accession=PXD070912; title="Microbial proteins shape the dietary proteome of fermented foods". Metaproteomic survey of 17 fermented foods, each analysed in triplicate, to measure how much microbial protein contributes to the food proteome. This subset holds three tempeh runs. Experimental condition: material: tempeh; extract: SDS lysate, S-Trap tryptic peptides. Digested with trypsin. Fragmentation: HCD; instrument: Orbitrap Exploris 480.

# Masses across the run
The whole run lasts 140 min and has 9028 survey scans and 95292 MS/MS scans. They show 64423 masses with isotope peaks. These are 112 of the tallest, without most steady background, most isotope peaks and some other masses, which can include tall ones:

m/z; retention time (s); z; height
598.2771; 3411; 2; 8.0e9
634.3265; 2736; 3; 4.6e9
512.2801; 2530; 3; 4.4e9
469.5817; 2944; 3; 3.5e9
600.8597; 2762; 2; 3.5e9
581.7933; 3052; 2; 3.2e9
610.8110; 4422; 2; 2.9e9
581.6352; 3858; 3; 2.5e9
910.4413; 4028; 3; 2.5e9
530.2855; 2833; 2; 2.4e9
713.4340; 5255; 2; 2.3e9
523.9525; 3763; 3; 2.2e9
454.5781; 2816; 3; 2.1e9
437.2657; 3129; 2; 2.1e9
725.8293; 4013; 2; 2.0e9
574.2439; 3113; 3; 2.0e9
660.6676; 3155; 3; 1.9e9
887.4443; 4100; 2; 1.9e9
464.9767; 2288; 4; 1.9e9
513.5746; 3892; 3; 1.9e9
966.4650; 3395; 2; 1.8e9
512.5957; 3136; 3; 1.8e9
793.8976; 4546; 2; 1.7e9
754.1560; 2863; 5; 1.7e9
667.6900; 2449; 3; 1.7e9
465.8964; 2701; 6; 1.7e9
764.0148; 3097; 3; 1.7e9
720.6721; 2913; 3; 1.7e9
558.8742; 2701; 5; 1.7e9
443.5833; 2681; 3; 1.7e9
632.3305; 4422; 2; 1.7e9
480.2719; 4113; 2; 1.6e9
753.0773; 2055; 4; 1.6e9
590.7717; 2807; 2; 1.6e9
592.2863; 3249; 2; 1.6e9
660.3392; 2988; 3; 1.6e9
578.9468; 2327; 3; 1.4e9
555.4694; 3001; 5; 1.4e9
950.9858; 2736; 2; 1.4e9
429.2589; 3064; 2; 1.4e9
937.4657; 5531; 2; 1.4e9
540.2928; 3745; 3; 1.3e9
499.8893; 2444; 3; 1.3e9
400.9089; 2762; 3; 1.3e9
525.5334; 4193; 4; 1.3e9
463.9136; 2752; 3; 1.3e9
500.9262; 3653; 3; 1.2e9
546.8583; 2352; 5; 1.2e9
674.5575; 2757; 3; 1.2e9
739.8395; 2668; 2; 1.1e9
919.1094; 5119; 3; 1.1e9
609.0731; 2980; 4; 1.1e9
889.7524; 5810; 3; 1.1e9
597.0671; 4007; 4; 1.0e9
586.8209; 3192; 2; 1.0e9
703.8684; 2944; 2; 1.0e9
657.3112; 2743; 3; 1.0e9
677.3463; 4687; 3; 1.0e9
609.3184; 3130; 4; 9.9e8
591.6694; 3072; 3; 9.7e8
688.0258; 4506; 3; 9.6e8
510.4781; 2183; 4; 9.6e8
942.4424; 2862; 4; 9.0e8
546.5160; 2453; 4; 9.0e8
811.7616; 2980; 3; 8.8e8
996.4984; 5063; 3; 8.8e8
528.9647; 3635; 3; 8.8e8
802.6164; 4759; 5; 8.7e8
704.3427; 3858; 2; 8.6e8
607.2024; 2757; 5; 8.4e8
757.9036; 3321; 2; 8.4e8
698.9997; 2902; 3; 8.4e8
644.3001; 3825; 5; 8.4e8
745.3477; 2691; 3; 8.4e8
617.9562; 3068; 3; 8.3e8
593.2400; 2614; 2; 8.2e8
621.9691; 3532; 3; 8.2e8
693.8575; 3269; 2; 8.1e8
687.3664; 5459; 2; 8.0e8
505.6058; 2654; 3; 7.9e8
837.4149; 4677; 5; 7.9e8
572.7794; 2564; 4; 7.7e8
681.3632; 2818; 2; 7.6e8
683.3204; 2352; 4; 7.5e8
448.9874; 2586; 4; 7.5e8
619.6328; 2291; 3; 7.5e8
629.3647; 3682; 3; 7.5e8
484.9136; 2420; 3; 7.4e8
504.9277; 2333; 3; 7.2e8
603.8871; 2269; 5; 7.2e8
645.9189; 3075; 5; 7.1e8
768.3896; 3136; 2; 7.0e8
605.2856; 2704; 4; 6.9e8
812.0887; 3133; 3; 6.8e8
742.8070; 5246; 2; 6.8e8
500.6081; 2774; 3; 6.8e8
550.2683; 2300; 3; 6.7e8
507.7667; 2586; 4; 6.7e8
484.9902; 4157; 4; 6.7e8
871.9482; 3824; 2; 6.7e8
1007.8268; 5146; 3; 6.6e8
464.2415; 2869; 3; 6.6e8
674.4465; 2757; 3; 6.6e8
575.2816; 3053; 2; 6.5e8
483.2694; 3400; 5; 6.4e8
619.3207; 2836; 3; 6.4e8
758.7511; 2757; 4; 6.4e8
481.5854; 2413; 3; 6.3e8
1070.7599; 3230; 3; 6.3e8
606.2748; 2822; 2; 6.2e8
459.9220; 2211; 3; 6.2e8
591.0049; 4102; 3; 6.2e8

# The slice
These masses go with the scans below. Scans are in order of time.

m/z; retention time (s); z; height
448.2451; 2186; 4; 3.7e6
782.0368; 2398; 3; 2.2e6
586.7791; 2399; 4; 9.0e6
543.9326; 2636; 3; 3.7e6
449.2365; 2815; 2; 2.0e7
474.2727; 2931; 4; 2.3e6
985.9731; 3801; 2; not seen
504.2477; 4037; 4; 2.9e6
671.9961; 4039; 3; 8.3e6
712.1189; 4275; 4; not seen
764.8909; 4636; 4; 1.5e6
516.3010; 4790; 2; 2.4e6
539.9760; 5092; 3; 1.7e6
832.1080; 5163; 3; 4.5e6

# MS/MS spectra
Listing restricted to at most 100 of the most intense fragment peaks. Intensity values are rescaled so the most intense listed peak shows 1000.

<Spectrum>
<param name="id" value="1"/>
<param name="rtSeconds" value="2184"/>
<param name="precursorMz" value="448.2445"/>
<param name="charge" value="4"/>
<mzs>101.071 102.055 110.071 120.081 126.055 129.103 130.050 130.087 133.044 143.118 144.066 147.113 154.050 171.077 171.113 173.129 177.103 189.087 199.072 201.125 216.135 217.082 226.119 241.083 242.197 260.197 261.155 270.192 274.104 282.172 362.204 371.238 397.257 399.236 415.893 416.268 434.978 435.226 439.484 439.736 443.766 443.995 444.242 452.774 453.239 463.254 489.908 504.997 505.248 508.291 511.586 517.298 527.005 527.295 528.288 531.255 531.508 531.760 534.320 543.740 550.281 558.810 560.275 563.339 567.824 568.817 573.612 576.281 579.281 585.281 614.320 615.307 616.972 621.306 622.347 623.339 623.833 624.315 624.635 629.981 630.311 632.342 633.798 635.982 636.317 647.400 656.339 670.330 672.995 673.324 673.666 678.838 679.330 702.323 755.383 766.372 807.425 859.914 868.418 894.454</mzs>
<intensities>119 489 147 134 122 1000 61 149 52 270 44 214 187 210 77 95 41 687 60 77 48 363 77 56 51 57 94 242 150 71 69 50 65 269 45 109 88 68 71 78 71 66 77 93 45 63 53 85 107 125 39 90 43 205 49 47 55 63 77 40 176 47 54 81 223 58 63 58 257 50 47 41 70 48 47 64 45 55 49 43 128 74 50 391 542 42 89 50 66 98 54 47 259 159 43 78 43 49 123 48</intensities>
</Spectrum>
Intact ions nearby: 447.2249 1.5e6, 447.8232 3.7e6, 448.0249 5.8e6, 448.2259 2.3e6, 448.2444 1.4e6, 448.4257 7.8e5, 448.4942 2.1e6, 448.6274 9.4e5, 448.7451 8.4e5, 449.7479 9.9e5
Ion assignments: 147.113 y1+ | 260.197 y2+ | 397.257 y3+ | 534.320 y4+ | 647.400 y5+ | 452.774 y7++ | 517.298 y8++ | 567.824 y9++ | 632.342 y10++ | 270.192 b2+ | 399.236 b3+ | 527.295 b4+ | 656.339 b5+ | 129.103 y1-H2O+ | 130.087 y1-NH3+ | 443.766 y7-H2O++ | 508.291 y8-H2O++ | 558.810 y9-H2O++ | 623.339 y10-H2O++ | 623.833 y10-NH3++ | 868.418 b7-H2O+ | 242.197 a2+ | 371.238 a3+ | 443.995 parent-NH3++++ | 101.071 imm(Q) | 102.055 imm(E) | 110.071 imm(H) | 444.242 parent-NH3++++ M+1
Leading candidate: RLEQETEEKIHHLK
Reliability: 99%
Looks chimeric with: LSEGLGFKHDQESKESTTNK (5+, m/z 447.82): 201.125 b2+ | 261.155 y2+ | 362.204 y3+ | 463.254 y4+ | 679.330 y6+ | 807.425 y7+ | 894.454 y8+

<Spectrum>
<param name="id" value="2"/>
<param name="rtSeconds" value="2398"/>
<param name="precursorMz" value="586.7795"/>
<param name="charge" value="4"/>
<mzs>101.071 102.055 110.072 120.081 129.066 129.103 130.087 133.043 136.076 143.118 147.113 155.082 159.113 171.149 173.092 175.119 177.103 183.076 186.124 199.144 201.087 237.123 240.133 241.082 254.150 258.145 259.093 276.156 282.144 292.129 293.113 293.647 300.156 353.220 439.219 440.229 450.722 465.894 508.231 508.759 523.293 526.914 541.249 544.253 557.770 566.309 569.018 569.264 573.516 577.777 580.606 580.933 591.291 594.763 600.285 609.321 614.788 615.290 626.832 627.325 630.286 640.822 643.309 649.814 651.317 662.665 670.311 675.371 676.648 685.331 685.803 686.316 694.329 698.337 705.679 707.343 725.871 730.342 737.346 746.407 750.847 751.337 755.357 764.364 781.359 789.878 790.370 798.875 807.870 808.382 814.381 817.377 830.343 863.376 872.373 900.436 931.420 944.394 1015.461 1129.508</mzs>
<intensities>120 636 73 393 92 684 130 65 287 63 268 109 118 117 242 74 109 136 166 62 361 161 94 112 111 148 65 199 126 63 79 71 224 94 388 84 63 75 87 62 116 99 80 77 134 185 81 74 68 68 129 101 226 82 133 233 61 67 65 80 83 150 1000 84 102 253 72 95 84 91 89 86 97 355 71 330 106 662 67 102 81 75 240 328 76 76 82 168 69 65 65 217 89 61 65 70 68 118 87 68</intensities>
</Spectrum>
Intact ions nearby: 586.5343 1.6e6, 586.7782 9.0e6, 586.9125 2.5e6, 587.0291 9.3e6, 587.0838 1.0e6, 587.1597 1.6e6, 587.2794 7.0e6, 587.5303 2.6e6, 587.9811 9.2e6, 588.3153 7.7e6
Ion assignments: 147.113 y1+ | 276.156 y2+ | 439.219 y3+ | 293.647 y4++ | 643.309 y5+ | 730.342 y6+ | 817.377 y7+ | 931.420 y8+ | 630.286 y16+++ | 201.087 b2+ | 300.156 b3+ | 707.343 b13++ | 764.364 b14++ | 129.103 y1-H2O+ | 130.087 y1-NH3+ | 258.145 y2-H2O+ | 569.264 y4-NH3+ | 872.373 y15-NH3++ | 183.076 b2-H2O+ | 282.144 b3-H2O+ | 591.291 b11-H2O++ | 640.822 b12-H2O++ | 698.337 b13-H2O++ | 755.357 b14-H2O++ | 798.875 b15-H2O++ | 102.055 a1+ | 173.092 a2+ | 171.149 int. VV-CO | 186.124 int. GK | 199.144 int. VV | 292.129 int. SGF | 293.113 int. YE | 110.072 imm(H) | 120.081 imm(F) | 136.076 imm(Y)
Leading candidate: EAVVGKPHHDEVDNSSGFYEK
Reliability: 99%

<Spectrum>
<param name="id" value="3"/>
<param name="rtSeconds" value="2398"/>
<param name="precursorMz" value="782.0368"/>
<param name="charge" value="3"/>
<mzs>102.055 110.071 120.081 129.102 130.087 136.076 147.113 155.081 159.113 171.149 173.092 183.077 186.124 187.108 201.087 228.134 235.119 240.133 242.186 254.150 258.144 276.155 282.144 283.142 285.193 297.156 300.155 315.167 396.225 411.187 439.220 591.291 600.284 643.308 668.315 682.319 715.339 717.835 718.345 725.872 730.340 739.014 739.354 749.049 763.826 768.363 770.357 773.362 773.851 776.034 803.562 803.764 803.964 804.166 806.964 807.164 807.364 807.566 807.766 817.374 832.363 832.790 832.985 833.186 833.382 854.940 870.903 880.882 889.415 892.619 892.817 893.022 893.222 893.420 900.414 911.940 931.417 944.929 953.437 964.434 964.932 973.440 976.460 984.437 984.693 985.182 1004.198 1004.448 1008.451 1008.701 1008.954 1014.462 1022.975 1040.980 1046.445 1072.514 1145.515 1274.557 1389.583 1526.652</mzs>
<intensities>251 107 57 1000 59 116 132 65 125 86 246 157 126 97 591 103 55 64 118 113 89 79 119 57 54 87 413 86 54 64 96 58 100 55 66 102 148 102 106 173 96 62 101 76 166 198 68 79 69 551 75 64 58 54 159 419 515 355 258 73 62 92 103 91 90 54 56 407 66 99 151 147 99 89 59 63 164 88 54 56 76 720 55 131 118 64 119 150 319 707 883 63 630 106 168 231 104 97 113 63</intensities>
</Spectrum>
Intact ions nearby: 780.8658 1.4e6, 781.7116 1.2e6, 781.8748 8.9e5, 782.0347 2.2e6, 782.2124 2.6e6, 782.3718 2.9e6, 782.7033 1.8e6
Same neutral mass as scan 2, at another charge and at about the same time. The peaks in common include scan 2's b3+, y1+, y2+, y3+, y5+, y6+, y7+ and y8+.
Ion assignments: 147.113 y1+ | 276.155 y2+ | 439.220 y3+ | 643.308 y5+ | 730.340 y6+ | 817.374 y7+ | 931.417 y8+ | 1046.445 y9+ | 1145.515 y10+ | 1274.557 y11+ | 1389.583 y12+ | 1526.652 y13+ | 763.826 y13++ | 832.363 y14++ | 880.882 y15++ | 944.929 y16++ | 973.440 y17++ | 1022.975 y18++ | 682.319 y18+++ | 1072.514 y19++ | 715.339 y19+++ | 201.087 b2+ | 300.155 b3+ | 953.437 b18++ | 129.102 y1-H2O+ | 130.087 y1-NH3+ | 258.144 y2-H2O+ | 964.434 y17-H2O++ | 964.932 y17-NH3++ | 1014.462 y18-NH3++ | 183.077 b2-H2O+ | 282.144 b3-H2O+ | 591.291 b11-H2O++ | 870.903 b17-H2O++ | 102.055 a1+ | 173.092 a2+ | 776.034 parent-H2O+++ | 186.124 int. GK | 235.119 int. PH | 285.193 int. VGK | 110.071 imm(H) | 120.081 imm(F) | 136.076 imm(Y)
Leading candidate: EAVVGKPHHDEVDNSSGFYEK
Reliability: 99%

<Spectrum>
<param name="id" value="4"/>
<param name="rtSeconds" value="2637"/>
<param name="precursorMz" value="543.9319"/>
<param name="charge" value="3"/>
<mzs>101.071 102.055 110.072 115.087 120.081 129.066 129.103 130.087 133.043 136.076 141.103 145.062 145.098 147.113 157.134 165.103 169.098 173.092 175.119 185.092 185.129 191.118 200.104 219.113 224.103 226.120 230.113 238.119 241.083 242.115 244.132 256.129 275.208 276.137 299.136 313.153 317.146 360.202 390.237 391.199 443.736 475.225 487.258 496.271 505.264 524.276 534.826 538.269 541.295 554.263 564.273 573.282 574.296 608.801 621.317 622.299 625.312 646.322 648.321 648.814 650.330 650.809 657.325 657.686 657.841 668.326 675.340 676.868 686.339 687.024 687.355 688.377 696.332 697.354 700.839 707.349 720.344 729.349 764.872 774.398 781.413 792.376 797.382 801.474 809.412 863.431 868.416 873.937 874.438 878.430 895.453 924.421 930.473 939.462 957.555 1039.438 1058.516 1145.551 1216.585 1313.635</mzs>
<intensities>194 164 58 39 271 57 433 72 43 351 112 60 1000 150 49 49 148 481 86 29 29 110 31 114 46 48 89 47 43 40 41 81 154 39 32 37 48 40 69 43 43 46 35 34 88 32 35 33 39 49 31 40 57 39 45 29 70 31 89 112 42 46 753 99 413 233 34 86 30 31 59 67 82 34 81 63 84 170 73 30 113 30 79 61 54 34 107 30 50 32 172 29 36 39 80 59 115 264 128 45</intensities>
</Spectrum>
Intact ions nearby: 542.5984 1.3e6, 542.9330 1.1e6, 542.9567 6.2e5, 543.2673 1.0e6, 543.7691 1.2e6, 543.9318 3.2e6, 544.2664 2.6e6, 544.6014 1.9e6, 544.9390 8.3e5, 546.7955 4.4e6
Ion assignments: 147.113 y1+ | 275.208 y2+ | 390.237 y3+ | 505.264 y4+ | 668.326 y5+ | 781.413 y6+ | 895.453 y7+ | 1058.516 y8+ | 1145.551 y9+ | 573.282 y9++ | 1216.585 y10+ | 608.801 y10++ | 1313.635 y11+ | 657.325 y11++ | 700.839 y12++ | 729.349 y13++ | 764.872 y14++ | 173.092 b2+ | 230.113 b3+ | 317.146 b4+ | 129.103 y1-H2O+ | 130.087 y1-NH3+ | 487.258 y4-H2O+ | 244.132 y4-H2O++ | 878.430 y7-NH3+ | 564.273 y9-H2O++ | 648.321 y11-H2O++ | 648.814 y11-NH3++ | 720.344 y13-H2O++ | 299.136 b4-H2O+ | 554.263 b7-H2O+ | 145.098 a2+ | 101.071 int. AG-CO | 129.066 int. AG | 141.103 int. PA-CO | 145.062 int. GS | 169.098 int. PA | 185.092 int. SP | 224.103 int. GSP-H2O | 238.119 int. SPA-H2O | 242.115 int. GSP | 256.129 int. SPA | 313.153 int. AGSP | 391.199 int. YNL | 646.322 int. PASYNL | 136.076 imm(Y)
Leading candidate: TAGSPASYNLYDDKK
Reliability: 99%

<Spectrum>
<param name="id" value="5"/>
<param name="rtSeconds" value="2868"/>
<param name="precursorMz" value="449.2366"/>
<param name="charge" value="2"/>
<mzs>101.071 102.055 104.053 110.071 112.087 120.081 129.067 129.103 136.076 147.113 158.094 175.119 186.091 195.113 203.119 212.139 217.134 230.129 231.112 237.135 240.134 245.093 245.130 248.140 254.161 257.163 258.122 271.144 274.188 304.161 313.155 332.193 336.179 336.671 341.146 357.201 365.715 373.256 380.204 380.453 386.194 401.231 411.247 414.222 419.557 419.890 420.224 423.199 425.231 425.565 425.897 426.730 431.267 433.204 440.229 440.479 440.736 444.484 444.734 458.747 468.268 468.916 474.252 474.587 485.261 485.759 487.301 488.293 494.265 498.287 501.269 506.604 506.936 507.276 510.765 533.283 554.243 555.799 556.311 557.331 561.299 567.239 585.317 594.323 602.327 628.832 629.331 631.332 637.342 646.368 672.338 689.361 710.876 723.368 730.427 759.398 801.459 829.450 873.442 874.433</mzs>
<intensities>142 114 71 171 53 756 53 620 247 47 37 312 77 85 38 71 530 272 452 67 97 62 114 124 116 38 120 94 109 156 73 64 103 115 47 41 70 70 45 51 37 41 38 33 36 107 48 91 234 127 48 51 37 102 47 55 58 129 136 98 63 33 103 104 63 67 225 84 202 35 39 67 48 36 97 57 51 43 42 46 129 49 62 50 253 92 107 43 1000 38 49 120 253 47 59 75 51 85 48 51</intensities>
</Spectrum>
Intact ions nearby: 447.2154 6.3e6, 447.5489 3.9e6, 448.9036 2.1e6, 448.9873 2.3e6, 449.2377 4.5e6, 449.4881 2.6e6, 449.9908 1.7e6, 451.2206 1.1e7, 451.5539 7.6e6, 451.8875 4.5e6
Ion assignments: none made
Leading candidate: no peptide assigned
A peptide near this m/z would explain some peaks: HVADMAEYVGQK (3+, m/z 449.88): 147.113 y1+ | 237.135 b2+ | 332.193 y3+ | 423.199 b4+ | 554.243 b5+ | 594.323 y5+ | 723.368 y6+

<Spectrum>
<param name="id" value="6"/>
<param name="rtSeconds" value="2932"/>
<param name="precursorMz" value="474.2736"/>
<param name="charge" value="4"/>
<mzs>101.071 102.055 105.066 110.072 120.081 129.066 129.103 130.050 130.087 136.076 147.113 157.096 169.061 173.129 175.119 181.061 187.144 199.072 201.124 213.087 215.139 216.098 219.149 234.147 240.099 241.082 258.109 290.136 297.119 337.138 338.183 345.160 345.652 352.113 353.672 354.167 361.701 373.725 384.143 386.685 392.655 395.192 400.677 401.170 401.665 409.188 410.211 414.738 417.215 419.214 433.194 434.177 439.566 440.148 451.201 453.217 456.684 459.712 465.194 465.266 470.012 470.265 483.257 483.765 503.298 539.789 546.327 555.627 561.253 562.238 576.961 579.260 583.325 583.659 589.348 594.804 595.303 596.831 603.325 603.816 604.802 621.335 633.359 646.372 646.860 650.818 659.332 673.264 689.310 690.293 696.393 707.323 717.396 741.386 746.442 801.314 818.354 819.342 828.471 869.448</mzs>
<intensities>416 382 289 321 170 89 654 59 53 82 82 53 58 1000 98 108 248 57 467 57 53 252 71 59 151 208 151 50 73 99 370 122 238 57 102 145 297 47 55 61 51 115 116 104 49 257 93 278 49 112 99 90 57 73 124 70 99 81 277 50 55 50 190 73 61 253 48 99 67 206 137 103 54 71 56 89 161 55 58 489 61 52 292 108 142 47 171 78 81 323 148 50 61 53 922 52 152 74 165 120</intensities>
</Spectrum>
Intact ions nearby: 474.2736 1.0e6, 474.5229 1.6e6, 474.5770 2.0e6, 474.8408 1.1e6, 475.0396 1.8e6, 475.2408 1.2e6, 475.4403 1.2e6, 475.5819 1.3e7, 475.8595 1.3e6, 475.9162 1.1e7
Ion assignments: 147.113 y1+ | 234.147 y2+ | 828.471 y8+ | 414.738 y8++ | 589.348 y11++ | 646.860 y12++ | 696.393 y13++ | 503.298 b4+ | 717.396 b6+ | 583.325 b16+++ | 129.103 y1-H2O+ | 130.087 y1-NH3+ | 120.081 b2-H2O++ | 470.012 parent-NH3++++ | 101.071 imm(Q) | 110.072 imm(H) | 470.265 parent-NH3++++ M+1 | 583.659 b16+++ M+1
Leading candidate: KQFVVDVLHPGRANVSK
Reliability: 90%

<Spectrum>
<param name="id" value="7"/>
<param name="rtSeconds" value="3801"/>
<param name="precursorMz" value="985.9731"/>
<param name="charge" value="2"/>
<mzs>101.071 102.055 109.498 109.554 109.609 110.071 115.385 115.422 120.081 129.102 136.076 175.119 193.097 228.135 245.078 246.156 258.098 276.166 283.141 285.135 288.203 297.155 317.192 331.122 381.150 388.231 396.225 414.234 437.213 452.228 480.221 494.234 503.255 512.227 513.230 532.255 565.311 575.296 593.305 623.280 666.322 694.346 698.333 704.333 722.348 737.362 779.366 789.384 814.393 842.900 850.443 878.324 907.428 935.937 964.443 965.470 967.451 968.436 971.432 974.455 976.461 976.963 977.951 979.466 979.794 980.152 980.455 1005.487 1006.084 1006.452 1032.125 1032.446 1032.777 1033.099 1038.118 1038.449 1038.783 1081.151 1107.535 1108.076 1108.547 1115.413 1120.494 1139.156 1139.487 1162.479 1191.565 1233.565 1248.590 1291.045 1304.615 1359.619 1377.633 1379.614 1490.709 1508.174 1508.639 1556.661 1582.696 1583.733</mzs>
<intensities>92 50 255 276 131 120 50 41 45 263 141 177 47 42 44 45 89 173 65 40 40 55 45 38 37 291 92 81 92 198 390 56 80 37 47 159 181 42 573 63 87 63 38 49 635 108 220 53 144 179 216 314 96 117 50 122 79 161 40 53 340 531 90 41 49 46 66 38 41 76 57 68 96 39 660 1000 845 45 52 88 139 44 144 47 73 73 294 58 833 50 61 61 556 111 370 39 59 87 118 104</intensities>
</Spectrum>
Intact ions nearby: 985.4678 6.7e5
Ion assignments: 175.119 y1+ | 246.156 y2+ | 317.192 y3+ | 388.231 y4+ | 503.255 y5+ | 666.322 y6+ | 737.362 y7+ | 850.443 y8+ | 965.470 y9+ | 1191.565 y11+ | 1248.590 y12+ | 1377.633 y13+ | 1490.709 y14+ | 814.393 y15++ | 842.900 y16++ | 907.428 y17++ | 935.937 y18++ | 480.221 b5+ | 593.305 b6+ | 722.348 b7+ | 779.366 b8+ | 1120.494 b11+ | 1233.565 b12+ | 1304.615 b13+ | 1582.696 b15+ | 1359.619 y13-H2O+ | 575.296 b6-H2O+ | 704.333 b7-H2O+ | 494.234 b10-H2O++ | 129.102 a2+ | 452.228 a5+ | 565.311 a6+ | 976.461 parent-H2O++ | 976.963 parent-NH3++ | 245.078 int. ED | 381.150 int. GEGH | 437.213 int. EGHL | 102.055 imm(E) | 110.071 imm(H) | 136.076 imm(Y)
Leading candidate: VGEGHLEGPEDLAYDAAAR via the M+1 peak
Reliability: 99%

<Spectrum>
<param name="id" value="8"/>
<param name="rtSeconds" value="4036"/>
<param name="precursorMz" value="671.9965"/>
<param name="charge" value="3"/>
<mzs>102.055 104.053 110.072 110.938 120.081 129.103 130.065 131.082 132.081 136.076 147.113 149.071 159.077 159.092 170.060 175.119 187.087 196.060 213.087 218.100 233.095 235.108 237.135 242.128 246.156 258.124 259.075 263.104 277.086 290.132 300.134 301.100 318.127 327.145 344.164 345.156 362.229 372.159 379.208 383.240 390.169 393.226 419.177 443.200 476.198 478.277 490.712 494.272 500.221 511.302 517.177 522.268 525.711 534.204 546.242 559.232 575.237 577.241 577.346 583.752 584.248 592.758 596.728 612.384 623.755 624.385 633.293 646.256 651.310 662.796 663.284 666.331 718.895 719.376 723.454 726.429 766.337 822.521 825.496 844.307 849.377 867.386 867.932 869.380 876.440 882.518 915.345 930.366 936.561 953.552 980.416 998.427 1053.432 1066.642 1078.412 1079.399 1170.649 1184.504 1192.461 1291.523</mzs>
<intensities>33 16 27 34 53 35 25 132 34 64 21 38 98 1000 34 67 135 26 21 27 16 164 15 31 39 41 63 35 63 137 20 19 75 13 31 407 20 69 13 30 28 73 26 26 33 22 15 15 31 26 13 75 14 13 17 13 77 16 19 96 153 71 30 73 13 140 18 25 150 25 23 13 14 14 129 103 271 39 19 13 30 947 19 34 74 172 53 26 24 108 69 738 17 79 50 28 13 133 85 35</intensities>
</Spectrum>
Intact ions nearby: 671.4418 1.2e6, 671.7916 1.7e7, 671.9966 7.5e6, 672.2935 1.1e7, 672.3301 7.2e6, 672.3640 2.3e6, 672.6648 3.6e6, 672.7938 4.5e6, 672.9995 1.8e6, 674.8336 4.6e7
Ion assignments: 147.113 y1+ | 383.240 y3+ | 511.302 y4+ | 624.385 y5+ | 723.454 y6+ | 362.229 y6++ | 822.521 y7+ | 936.561 y8+ | 1170.649 y10+ | 718.895 y12++ | 876.440 y15++ | 263.104 b2+ | 844.307 b7+ | 915.345 b8+ | 1078.412 b9+ | 1192.461 b10+ | 596.728 b10++ | 1291.523 b11+ | 646.256 b11++ | 129.103 y1-H2O+ | 494.272 y4-NH3+ | 867.932 y15-NH3++ | 235.108 a2+ | 666.331 parent-NH3+++ | 102.055 imm(E) | 110.072 imm(H) | 120.081 imm(F) | 136.076 imm(Y)
Leading candidate: DFGEEHEAYNVVLQHVK
Reliability: 99%
Looks chimeric with: SAWMTDEEFAR (2+, m/z 671.79): 159.077 b2+ | 175.119 y1+ | 246.156 y2+ | 345.156 b3+ | 393.226 y3+ | 476.198 b4+ | 522.268 y4+ | 577.241 b5+ | 651.310 y5+ | 766.337 y6+ | 867.386 y7+ | 998.427 y8+ | 1184.504 y9+

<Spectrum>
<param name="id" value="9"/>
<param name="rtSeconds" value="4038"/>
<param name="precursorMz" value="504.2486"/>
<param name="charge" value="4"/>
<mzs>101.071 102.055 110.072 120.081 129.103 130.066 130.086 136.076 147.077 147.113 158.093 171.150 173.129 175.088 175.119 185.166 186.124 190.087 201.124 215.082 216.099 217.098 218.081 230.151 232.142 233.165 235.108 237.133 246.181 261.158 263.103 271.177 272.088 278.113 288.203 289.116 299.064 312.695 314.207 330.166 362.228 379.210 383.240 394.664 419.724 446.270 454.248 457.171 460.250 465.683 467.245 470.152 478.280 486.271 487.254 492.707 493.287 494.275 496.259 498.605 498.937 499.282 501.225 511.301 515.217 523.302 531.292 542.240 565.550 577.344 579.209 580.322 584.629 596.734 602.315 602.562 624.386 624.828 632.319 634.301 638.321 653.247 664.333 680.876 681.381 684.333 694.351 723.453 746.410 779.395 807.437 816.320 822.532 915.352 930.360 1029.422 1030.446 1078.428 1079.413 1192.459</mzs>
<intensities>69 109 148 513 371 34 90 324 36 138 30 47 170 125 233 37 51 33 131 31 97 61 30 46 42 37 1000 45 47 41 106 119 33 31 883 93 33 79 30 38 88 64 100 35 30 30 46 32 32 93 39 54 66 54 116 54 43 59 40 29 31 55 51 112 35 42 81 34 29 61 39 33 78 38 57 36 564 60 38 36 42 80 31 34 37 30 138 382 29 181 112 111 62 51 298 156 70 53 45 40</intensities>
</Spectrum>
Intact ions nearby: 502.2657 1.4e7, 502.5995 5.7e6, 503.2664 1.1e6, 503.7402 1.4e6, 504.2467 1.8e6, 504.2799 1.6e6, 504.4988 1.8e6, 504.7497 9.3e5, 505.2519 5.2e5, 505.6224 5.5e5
The same neutral mass as scan 8, at another charge and at about the same time. The peaks in common include that scan's b10++, y1+, y3+, y4+, y5+, y6+, y6++ and y7+.
Ion assignments: 147.113 y1+ | 246.181 y2+ | 383.240 y3+ | 511.301 y4+ | 624.386 y5+ | 312.695 y5++ | 723.453 y6+ | 362.228 y6++ | 822.532 y7+ | 584.629 y15+++ | 263.103 b2+ | 915.352 b8+ | 1078.428 b9+ | 1192.459 b10+ | 596.734 b10++ | 129.103 y1-H2O+ | 130.086 y1-NH3+ | 493.287 y4-H2O+ | 494.275 y4-NH3+ | 235.108 a2+ | 379.210 int. LQH | 478.280 int. VLQH | 101.071 imm(Q) | 102.055 imm(E) | 110.072 imm(H) | 120.081 imm(F) | 136.076 imm(Y)
Leading candidate: DFGEEHEAYNVVLQHVK
Reliability: 99%

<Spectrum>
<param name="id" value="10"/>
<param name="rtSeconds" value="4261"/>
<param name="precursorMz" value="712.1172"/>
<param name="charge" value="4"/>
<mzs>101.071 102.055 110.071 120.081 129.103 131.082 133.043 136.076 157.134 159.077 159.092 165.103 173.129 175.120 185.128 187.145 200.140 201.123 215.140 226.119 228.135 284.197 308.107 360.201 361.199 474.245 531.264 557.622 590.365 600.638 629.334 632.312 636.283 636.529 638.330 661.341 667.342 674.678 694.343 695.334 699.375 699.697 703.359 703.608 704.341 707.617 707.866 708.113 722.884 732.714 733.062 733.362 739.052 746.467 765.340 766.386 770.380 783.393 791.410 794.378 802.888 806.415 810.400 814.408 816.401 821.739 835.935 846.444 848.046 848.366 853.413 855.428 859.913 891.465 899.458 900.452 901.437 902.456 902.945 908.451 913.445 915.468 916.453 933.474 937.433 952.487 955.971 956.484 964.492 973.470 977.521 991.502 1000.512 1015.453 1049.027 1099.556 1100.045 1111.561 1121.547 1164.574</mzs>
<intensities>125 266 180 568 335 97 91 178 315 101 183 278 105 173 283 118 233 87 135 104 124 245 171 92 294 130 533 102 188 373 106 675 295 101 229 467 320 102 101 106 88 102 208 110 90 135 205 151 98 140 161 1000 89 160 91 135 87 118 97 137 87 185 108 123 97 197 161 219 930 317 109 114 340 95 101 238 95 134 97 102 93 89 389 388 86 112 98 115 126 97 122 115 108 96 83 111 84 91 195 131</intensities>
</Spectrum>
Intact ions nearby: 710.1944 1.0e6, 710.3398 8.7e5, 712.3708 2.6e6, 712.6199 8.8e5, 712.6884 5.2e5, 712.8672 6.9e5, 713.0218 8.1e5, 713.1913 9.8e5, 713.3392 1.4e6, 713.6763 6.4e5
Ion assignments: 175.120 y1+ | 360.201 y4+ | 474.245 y5+ | 531.264 y6+ | 632.312 y7+ | 733.362 y8+ | 846.444 y9+ | 933.474 y10+ | 806.415 y17++ | 695.334 y21+++ | 821.739 y24+++ | 185.128 b2+ | 284.197 b3+ | 1121.547 b10+ | 835.935 b16++ | 557.622 b16+++ | 900.452 b17++ | 600.638 b17+++ | 638.330 b18+++ | 1000.512 b19++ | 667.342 b19+++ | 791.410 b23+++ | 915.468 y10-H2O+ | 916.453 y10-NH3+ | 991.502 b19-H2O++ | 157.134 a2+ | 707.617 parent-H2O++++ | 707.866 parent-NH3++++ | 131.082 int. TG-CO | 159.077 int. TG | 173.129 int. LS-CO | 187.145 int. LT-CO | 201.123 int. LS | 215.140 int. LT | 102.055 imm(E) | 110.071 imm(H) | 708.113 parent-NH3++++ M+1
Leading candidate: ALVVHELEDDLGKGGHELSLTTGNAGGR
Reliability: 99%

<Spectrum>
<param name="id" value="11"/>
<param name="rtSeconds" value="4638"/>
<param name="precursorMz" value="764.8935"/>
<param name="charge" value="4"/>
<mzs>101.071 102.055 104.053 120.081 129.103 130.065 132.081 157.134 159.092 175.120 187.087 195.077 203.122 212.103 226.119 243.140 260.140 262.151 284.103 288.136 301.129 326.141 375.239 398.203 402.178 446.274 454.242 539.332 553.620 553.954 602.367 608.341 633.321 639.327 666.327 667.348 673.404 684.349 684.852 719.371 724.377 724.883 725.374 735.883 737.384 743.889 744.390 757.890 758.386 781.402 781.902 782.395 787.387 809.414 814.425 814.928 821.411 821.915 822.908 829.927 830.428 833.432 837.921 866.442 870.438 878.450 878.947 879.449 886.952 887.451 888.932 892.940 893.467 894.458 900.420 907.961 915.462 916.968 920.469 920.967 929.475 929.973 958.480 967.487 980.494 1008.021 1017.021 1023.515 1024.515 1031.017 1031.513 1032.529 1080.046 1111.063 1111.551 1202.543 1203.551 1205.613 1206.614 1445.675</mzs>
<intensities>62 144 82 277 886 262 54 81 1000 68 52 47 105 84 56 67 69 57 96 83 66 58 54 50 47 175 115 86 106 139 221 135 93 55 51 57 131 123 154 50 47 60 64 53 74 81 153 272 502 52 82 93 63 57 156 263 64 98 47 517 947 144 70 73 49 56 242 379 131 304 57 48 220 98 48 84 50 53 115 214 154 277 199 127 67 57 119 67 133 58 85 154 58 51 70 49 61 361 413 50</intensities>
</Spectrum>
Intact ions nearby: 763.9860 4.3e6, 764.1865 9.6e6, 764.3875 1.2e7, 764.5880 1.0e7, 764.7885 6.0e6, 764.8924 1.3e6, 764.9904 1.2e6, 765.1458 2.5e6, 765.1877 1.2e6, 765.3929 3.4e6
Ion assignments: 398.203 y3+ | 608.341 y5+ | 737.384 y6+ | 893.467 y8+ | 1024.515 y9+ | 735.883 b16++ | 809.414 b17++ | 837.921 b18++ | 866.442 b19++ | 916.968 b20++ | 967.487 b21++ | 1017.021 b22++ | 1111.063 b24++ | 719.371 y6-H2O+ | 1206.614 y11-H2O+ | 907.961 b20-H2O++ | 958.480 b21-H2O++ | 1008.021 b22-H2O++ | 101.071 a2+ | 102.055 imm(E) | 104.053 imm(M) | 120.081 imm(F)
Leading candidate: GAAPGHANTLGRPGVNFGGTTVMGVEPLHEL
Reliability: 90%

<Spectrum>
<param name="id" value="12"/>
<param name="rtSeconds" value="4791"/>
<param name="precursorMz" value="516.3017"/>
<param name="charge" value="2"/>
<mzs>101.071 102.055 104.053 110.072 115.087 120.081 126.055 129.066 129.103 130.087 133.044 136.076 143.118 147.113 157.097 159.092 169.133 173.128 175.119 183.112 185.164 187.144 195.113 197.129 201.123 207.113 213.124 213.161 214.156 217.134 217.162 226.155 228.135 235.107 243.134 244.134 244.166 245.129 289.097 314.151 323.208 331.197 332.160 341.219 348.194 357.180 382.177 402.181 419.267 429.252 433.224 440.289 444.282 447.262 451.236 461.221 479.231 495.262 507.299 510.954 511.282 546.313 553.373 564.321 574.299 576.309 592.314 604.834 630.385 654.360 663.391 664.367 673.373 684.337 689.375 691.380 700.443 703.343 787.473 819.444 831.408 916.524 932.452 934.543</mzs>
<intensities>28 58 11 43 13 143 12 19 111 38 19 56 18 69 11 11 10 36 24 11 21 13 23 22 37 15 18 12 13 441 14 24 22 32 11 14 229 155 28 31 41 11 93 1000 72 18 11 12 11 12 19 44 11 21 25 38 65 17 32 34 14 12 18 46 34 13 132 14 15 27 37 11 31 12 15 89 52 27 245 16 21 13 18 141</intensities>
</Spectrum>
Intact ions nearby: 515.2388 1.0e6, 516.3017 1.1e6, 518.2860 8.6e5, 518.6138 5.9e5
Ion assignments: 147.113 y1+ | 244.166 y2+ | 341.219 y3+ | 440.289 y4+ | 553.373 y5+ | 700.443 y6+ | 787.473 y7+ | 934.543 y8+ | 245.129 b2+ | 332.160 b3+ | 479.231 b4+ | 592.314 b5+ | 691.380 b6+ | 129.103 y1-H2O+ | 130.087 y1-NH3+ | 226.155 y2-H2O+ | 323.208 y3-H2O+ | 916.524 y8-H2O+ | 314.151 b3-H2O+ | 461.221 b4-H2O+ | 574.299 b5-H2O+ | 673.373 b6-H2O+ | 217.134 a2+ | 451.236 a4+ | 564.321 a5+ | 663.391 a6+ | 507.299 parent-H2O++ | 169.133 int. VP-CO | 185.164 int. LV-CO | 195.113 int. PP | 197.129 int. VP | 207.113 int. FS-CO | 213.161 int. LV | 235.107 int. FS | 348.194 int. SFL | 382.177 int. FSF | 447.262 int. SFLV | 495.262 int. FSFL | 120.081 imm(F)
Leading candidate: PFSFLVPPK
Reliability: 99%

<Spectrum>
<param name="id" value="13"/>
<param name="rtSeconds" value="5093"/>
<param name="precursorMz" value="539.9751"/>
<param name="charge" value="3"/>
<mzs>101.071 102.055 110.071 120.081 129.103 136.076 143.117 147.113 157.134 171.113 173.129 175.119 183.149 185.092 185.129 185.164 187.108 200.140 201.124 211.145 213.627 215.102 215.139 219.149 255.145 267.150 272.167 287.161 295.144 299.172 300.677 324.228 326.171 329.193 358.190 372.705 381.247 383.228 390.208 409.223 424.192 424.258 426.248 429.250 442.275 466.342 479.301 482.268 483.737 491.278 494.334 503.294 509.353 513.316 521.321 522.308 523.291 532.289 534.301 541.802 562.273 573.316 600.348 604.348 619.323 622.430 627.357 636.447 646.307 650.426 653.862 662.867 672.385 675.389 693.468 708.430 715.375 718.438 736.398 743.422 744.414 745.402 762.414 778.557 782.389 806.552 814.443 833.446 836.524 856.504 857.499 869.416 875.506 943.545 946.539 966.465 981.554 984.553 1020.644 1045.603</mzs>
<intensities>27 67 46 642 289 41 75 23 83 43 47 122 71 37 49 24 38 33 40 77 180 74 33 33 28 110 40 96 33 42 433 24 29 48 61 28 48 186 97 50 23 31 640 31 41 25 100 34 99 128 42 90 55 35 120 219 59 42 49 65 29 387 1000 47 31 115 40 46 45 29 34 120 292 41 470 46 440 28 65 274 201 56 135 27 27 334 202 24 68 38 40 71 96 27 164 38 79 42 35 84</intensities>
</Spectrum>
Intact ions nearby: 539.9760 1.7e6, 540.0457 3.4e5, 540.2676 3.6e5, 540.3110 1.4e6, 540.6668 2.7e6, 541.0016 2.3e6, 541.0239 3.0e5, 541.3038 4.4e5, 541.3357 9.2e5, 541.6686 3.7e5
Ion assignments: 175.119 y1+ | 329.193 y3+ | 426.248 y4+ | 213.627 y4++ | 573.316 y5+ | 287.161 y5++ | 672.385 y6+ | 743.422 y7+ | 856.504 y8+ | 943.545 y9+ | 200.140 b2+ | 604.348 b6+ | 675.389 b7+ | 762.414 b8+ | 875.506 b9+ | 946.539 b10+ | 1045.603 b11+ | 255.145 y2-NH3+ | 409.223 y4-NH3+ | 120.081 b3-H2O++ | 744.414 b8-H2O+ | 372.705 b8-H2O++ | 857.499 b9-H2O+ | 429.250 b9-H2O++ | 534.301 parent-NH3+++
Leading candidate: AKGFSIASLAVFPGPR
Reliability: 99%

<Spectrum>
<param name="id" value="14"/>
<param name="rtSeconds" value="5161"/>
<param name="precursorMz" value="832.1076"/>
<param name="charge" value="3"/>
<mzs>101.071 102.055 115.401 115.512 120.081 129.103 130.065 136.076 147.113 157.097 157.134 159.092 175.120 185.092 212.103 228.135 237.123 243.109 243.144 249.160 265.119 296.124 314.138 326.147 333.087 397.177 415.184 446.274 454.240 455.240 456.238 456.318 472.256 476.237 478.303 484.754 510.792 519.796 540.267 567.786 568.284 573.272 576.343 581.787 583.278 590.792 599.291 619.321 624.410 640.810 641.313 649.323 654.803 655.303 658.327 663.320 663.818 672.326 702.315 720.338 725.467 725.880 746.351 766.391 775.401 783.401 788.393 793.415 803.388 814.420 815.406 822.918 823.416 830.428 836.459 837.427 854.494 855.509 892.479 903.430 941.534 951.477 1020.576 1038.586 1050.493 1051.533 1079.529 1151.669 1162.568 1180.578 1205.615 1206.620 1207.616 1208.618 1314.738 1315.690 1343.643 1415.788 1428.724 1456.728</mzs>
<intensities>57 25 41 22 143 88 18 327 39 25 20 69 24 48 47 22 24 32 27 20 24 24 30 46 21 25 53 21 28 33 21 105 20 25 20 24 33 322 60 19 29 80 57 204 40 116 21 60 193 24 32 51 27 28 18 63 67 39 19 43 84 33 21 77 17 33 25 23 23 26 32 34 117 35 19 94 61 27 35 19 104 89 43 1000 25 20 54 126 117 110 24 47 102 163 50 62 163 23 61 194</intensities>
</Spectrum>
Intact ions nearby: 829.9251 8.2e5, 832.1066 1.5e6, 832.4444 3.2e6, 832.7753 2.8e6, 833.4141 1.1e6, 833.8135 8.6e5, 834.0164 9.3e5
Ion assignments: 147.113 y1+ | 456.318 y4+ | 624.410 y6+ | 854.494 y8+ | 941.534 y9+ | 1038.586 y10+ | 519.796 y10++ | 1151.669 y11+ | 576.343 y11++ | 1314.738 y12+ | 1415.788 y13+ | 472.256 b4+ | 619.321 b5+ | 766.391 b6+ | 837.427 b7+ | 951.477 b8+ | 476.237 b8++ | 1079.529 b9+ | 540.267 b9++ | 1180.578 b10+ | 590.792 b10++ | 1343.643 b11+ | 672.326 b11++ | 1456.728 b12+ | 129.103 y1-H2O+ | 1020.576 y10-H2O+ | 510.792 y10-H2O++ | 454.240 b4-H2O+ | 1162.568 b10-H2O+ | 581.787 b10-H2O++ | 663.320 b11-H2O++ | 663.818 b11-NH3++ | 1051.533 a9+ | 1428.724 a12+ | 157.097 int. PS-CO | 185.092 int. PS | 237.123 int. TY-CO | 243.109 int. NQ | 265.119 int. TY | 296.124 int. PSE-H2O | 314.138 int. PSE | 415.184 int. PSET | 478.303 int. PAPLV | 583.278 int. PSETPA | 101.071 imm(Q) | 102.055 imm(E) | 120.081 imm(F) | 136.076 imm(Y)
Leading candidate: SDRIFFANQTYLPSETPAPLVK
Reliability: 99%

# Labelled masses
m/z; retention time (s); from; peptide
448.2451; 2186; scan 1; RLEQETEEKIHHLK
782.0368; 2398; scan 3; EAVVGKPHHDEVDNSSGFYEK
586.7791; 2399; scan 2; EAVVGKPHHDEVDNSSGFYEK
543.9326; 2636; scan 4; TAGSPASYNLYDDKK
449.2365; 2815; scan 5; unknown
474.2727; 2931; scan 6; KQFVVDVLHPGRANVSK
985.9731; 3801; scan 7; VGEGHLEGPEDLAYDAAAR via the M+1 peak
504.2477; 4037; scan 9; DFGEEHEAYNVVLQHVK
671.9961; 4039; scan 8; DFGEEHEAYNVVLQHVK
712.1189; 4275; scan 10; ALVVHELEDDLGKGGHELSLTTGNAGGR
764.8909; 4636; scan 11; GAAPGHANTLGRPGVNFGGTTVMGVEPLHEL
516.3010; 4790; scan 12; PFSFLVPPK
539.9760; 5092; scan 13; AKGFSIASLAVFPGPR
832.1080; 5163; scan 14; SDRIFFANQTYLPSETPAPLVK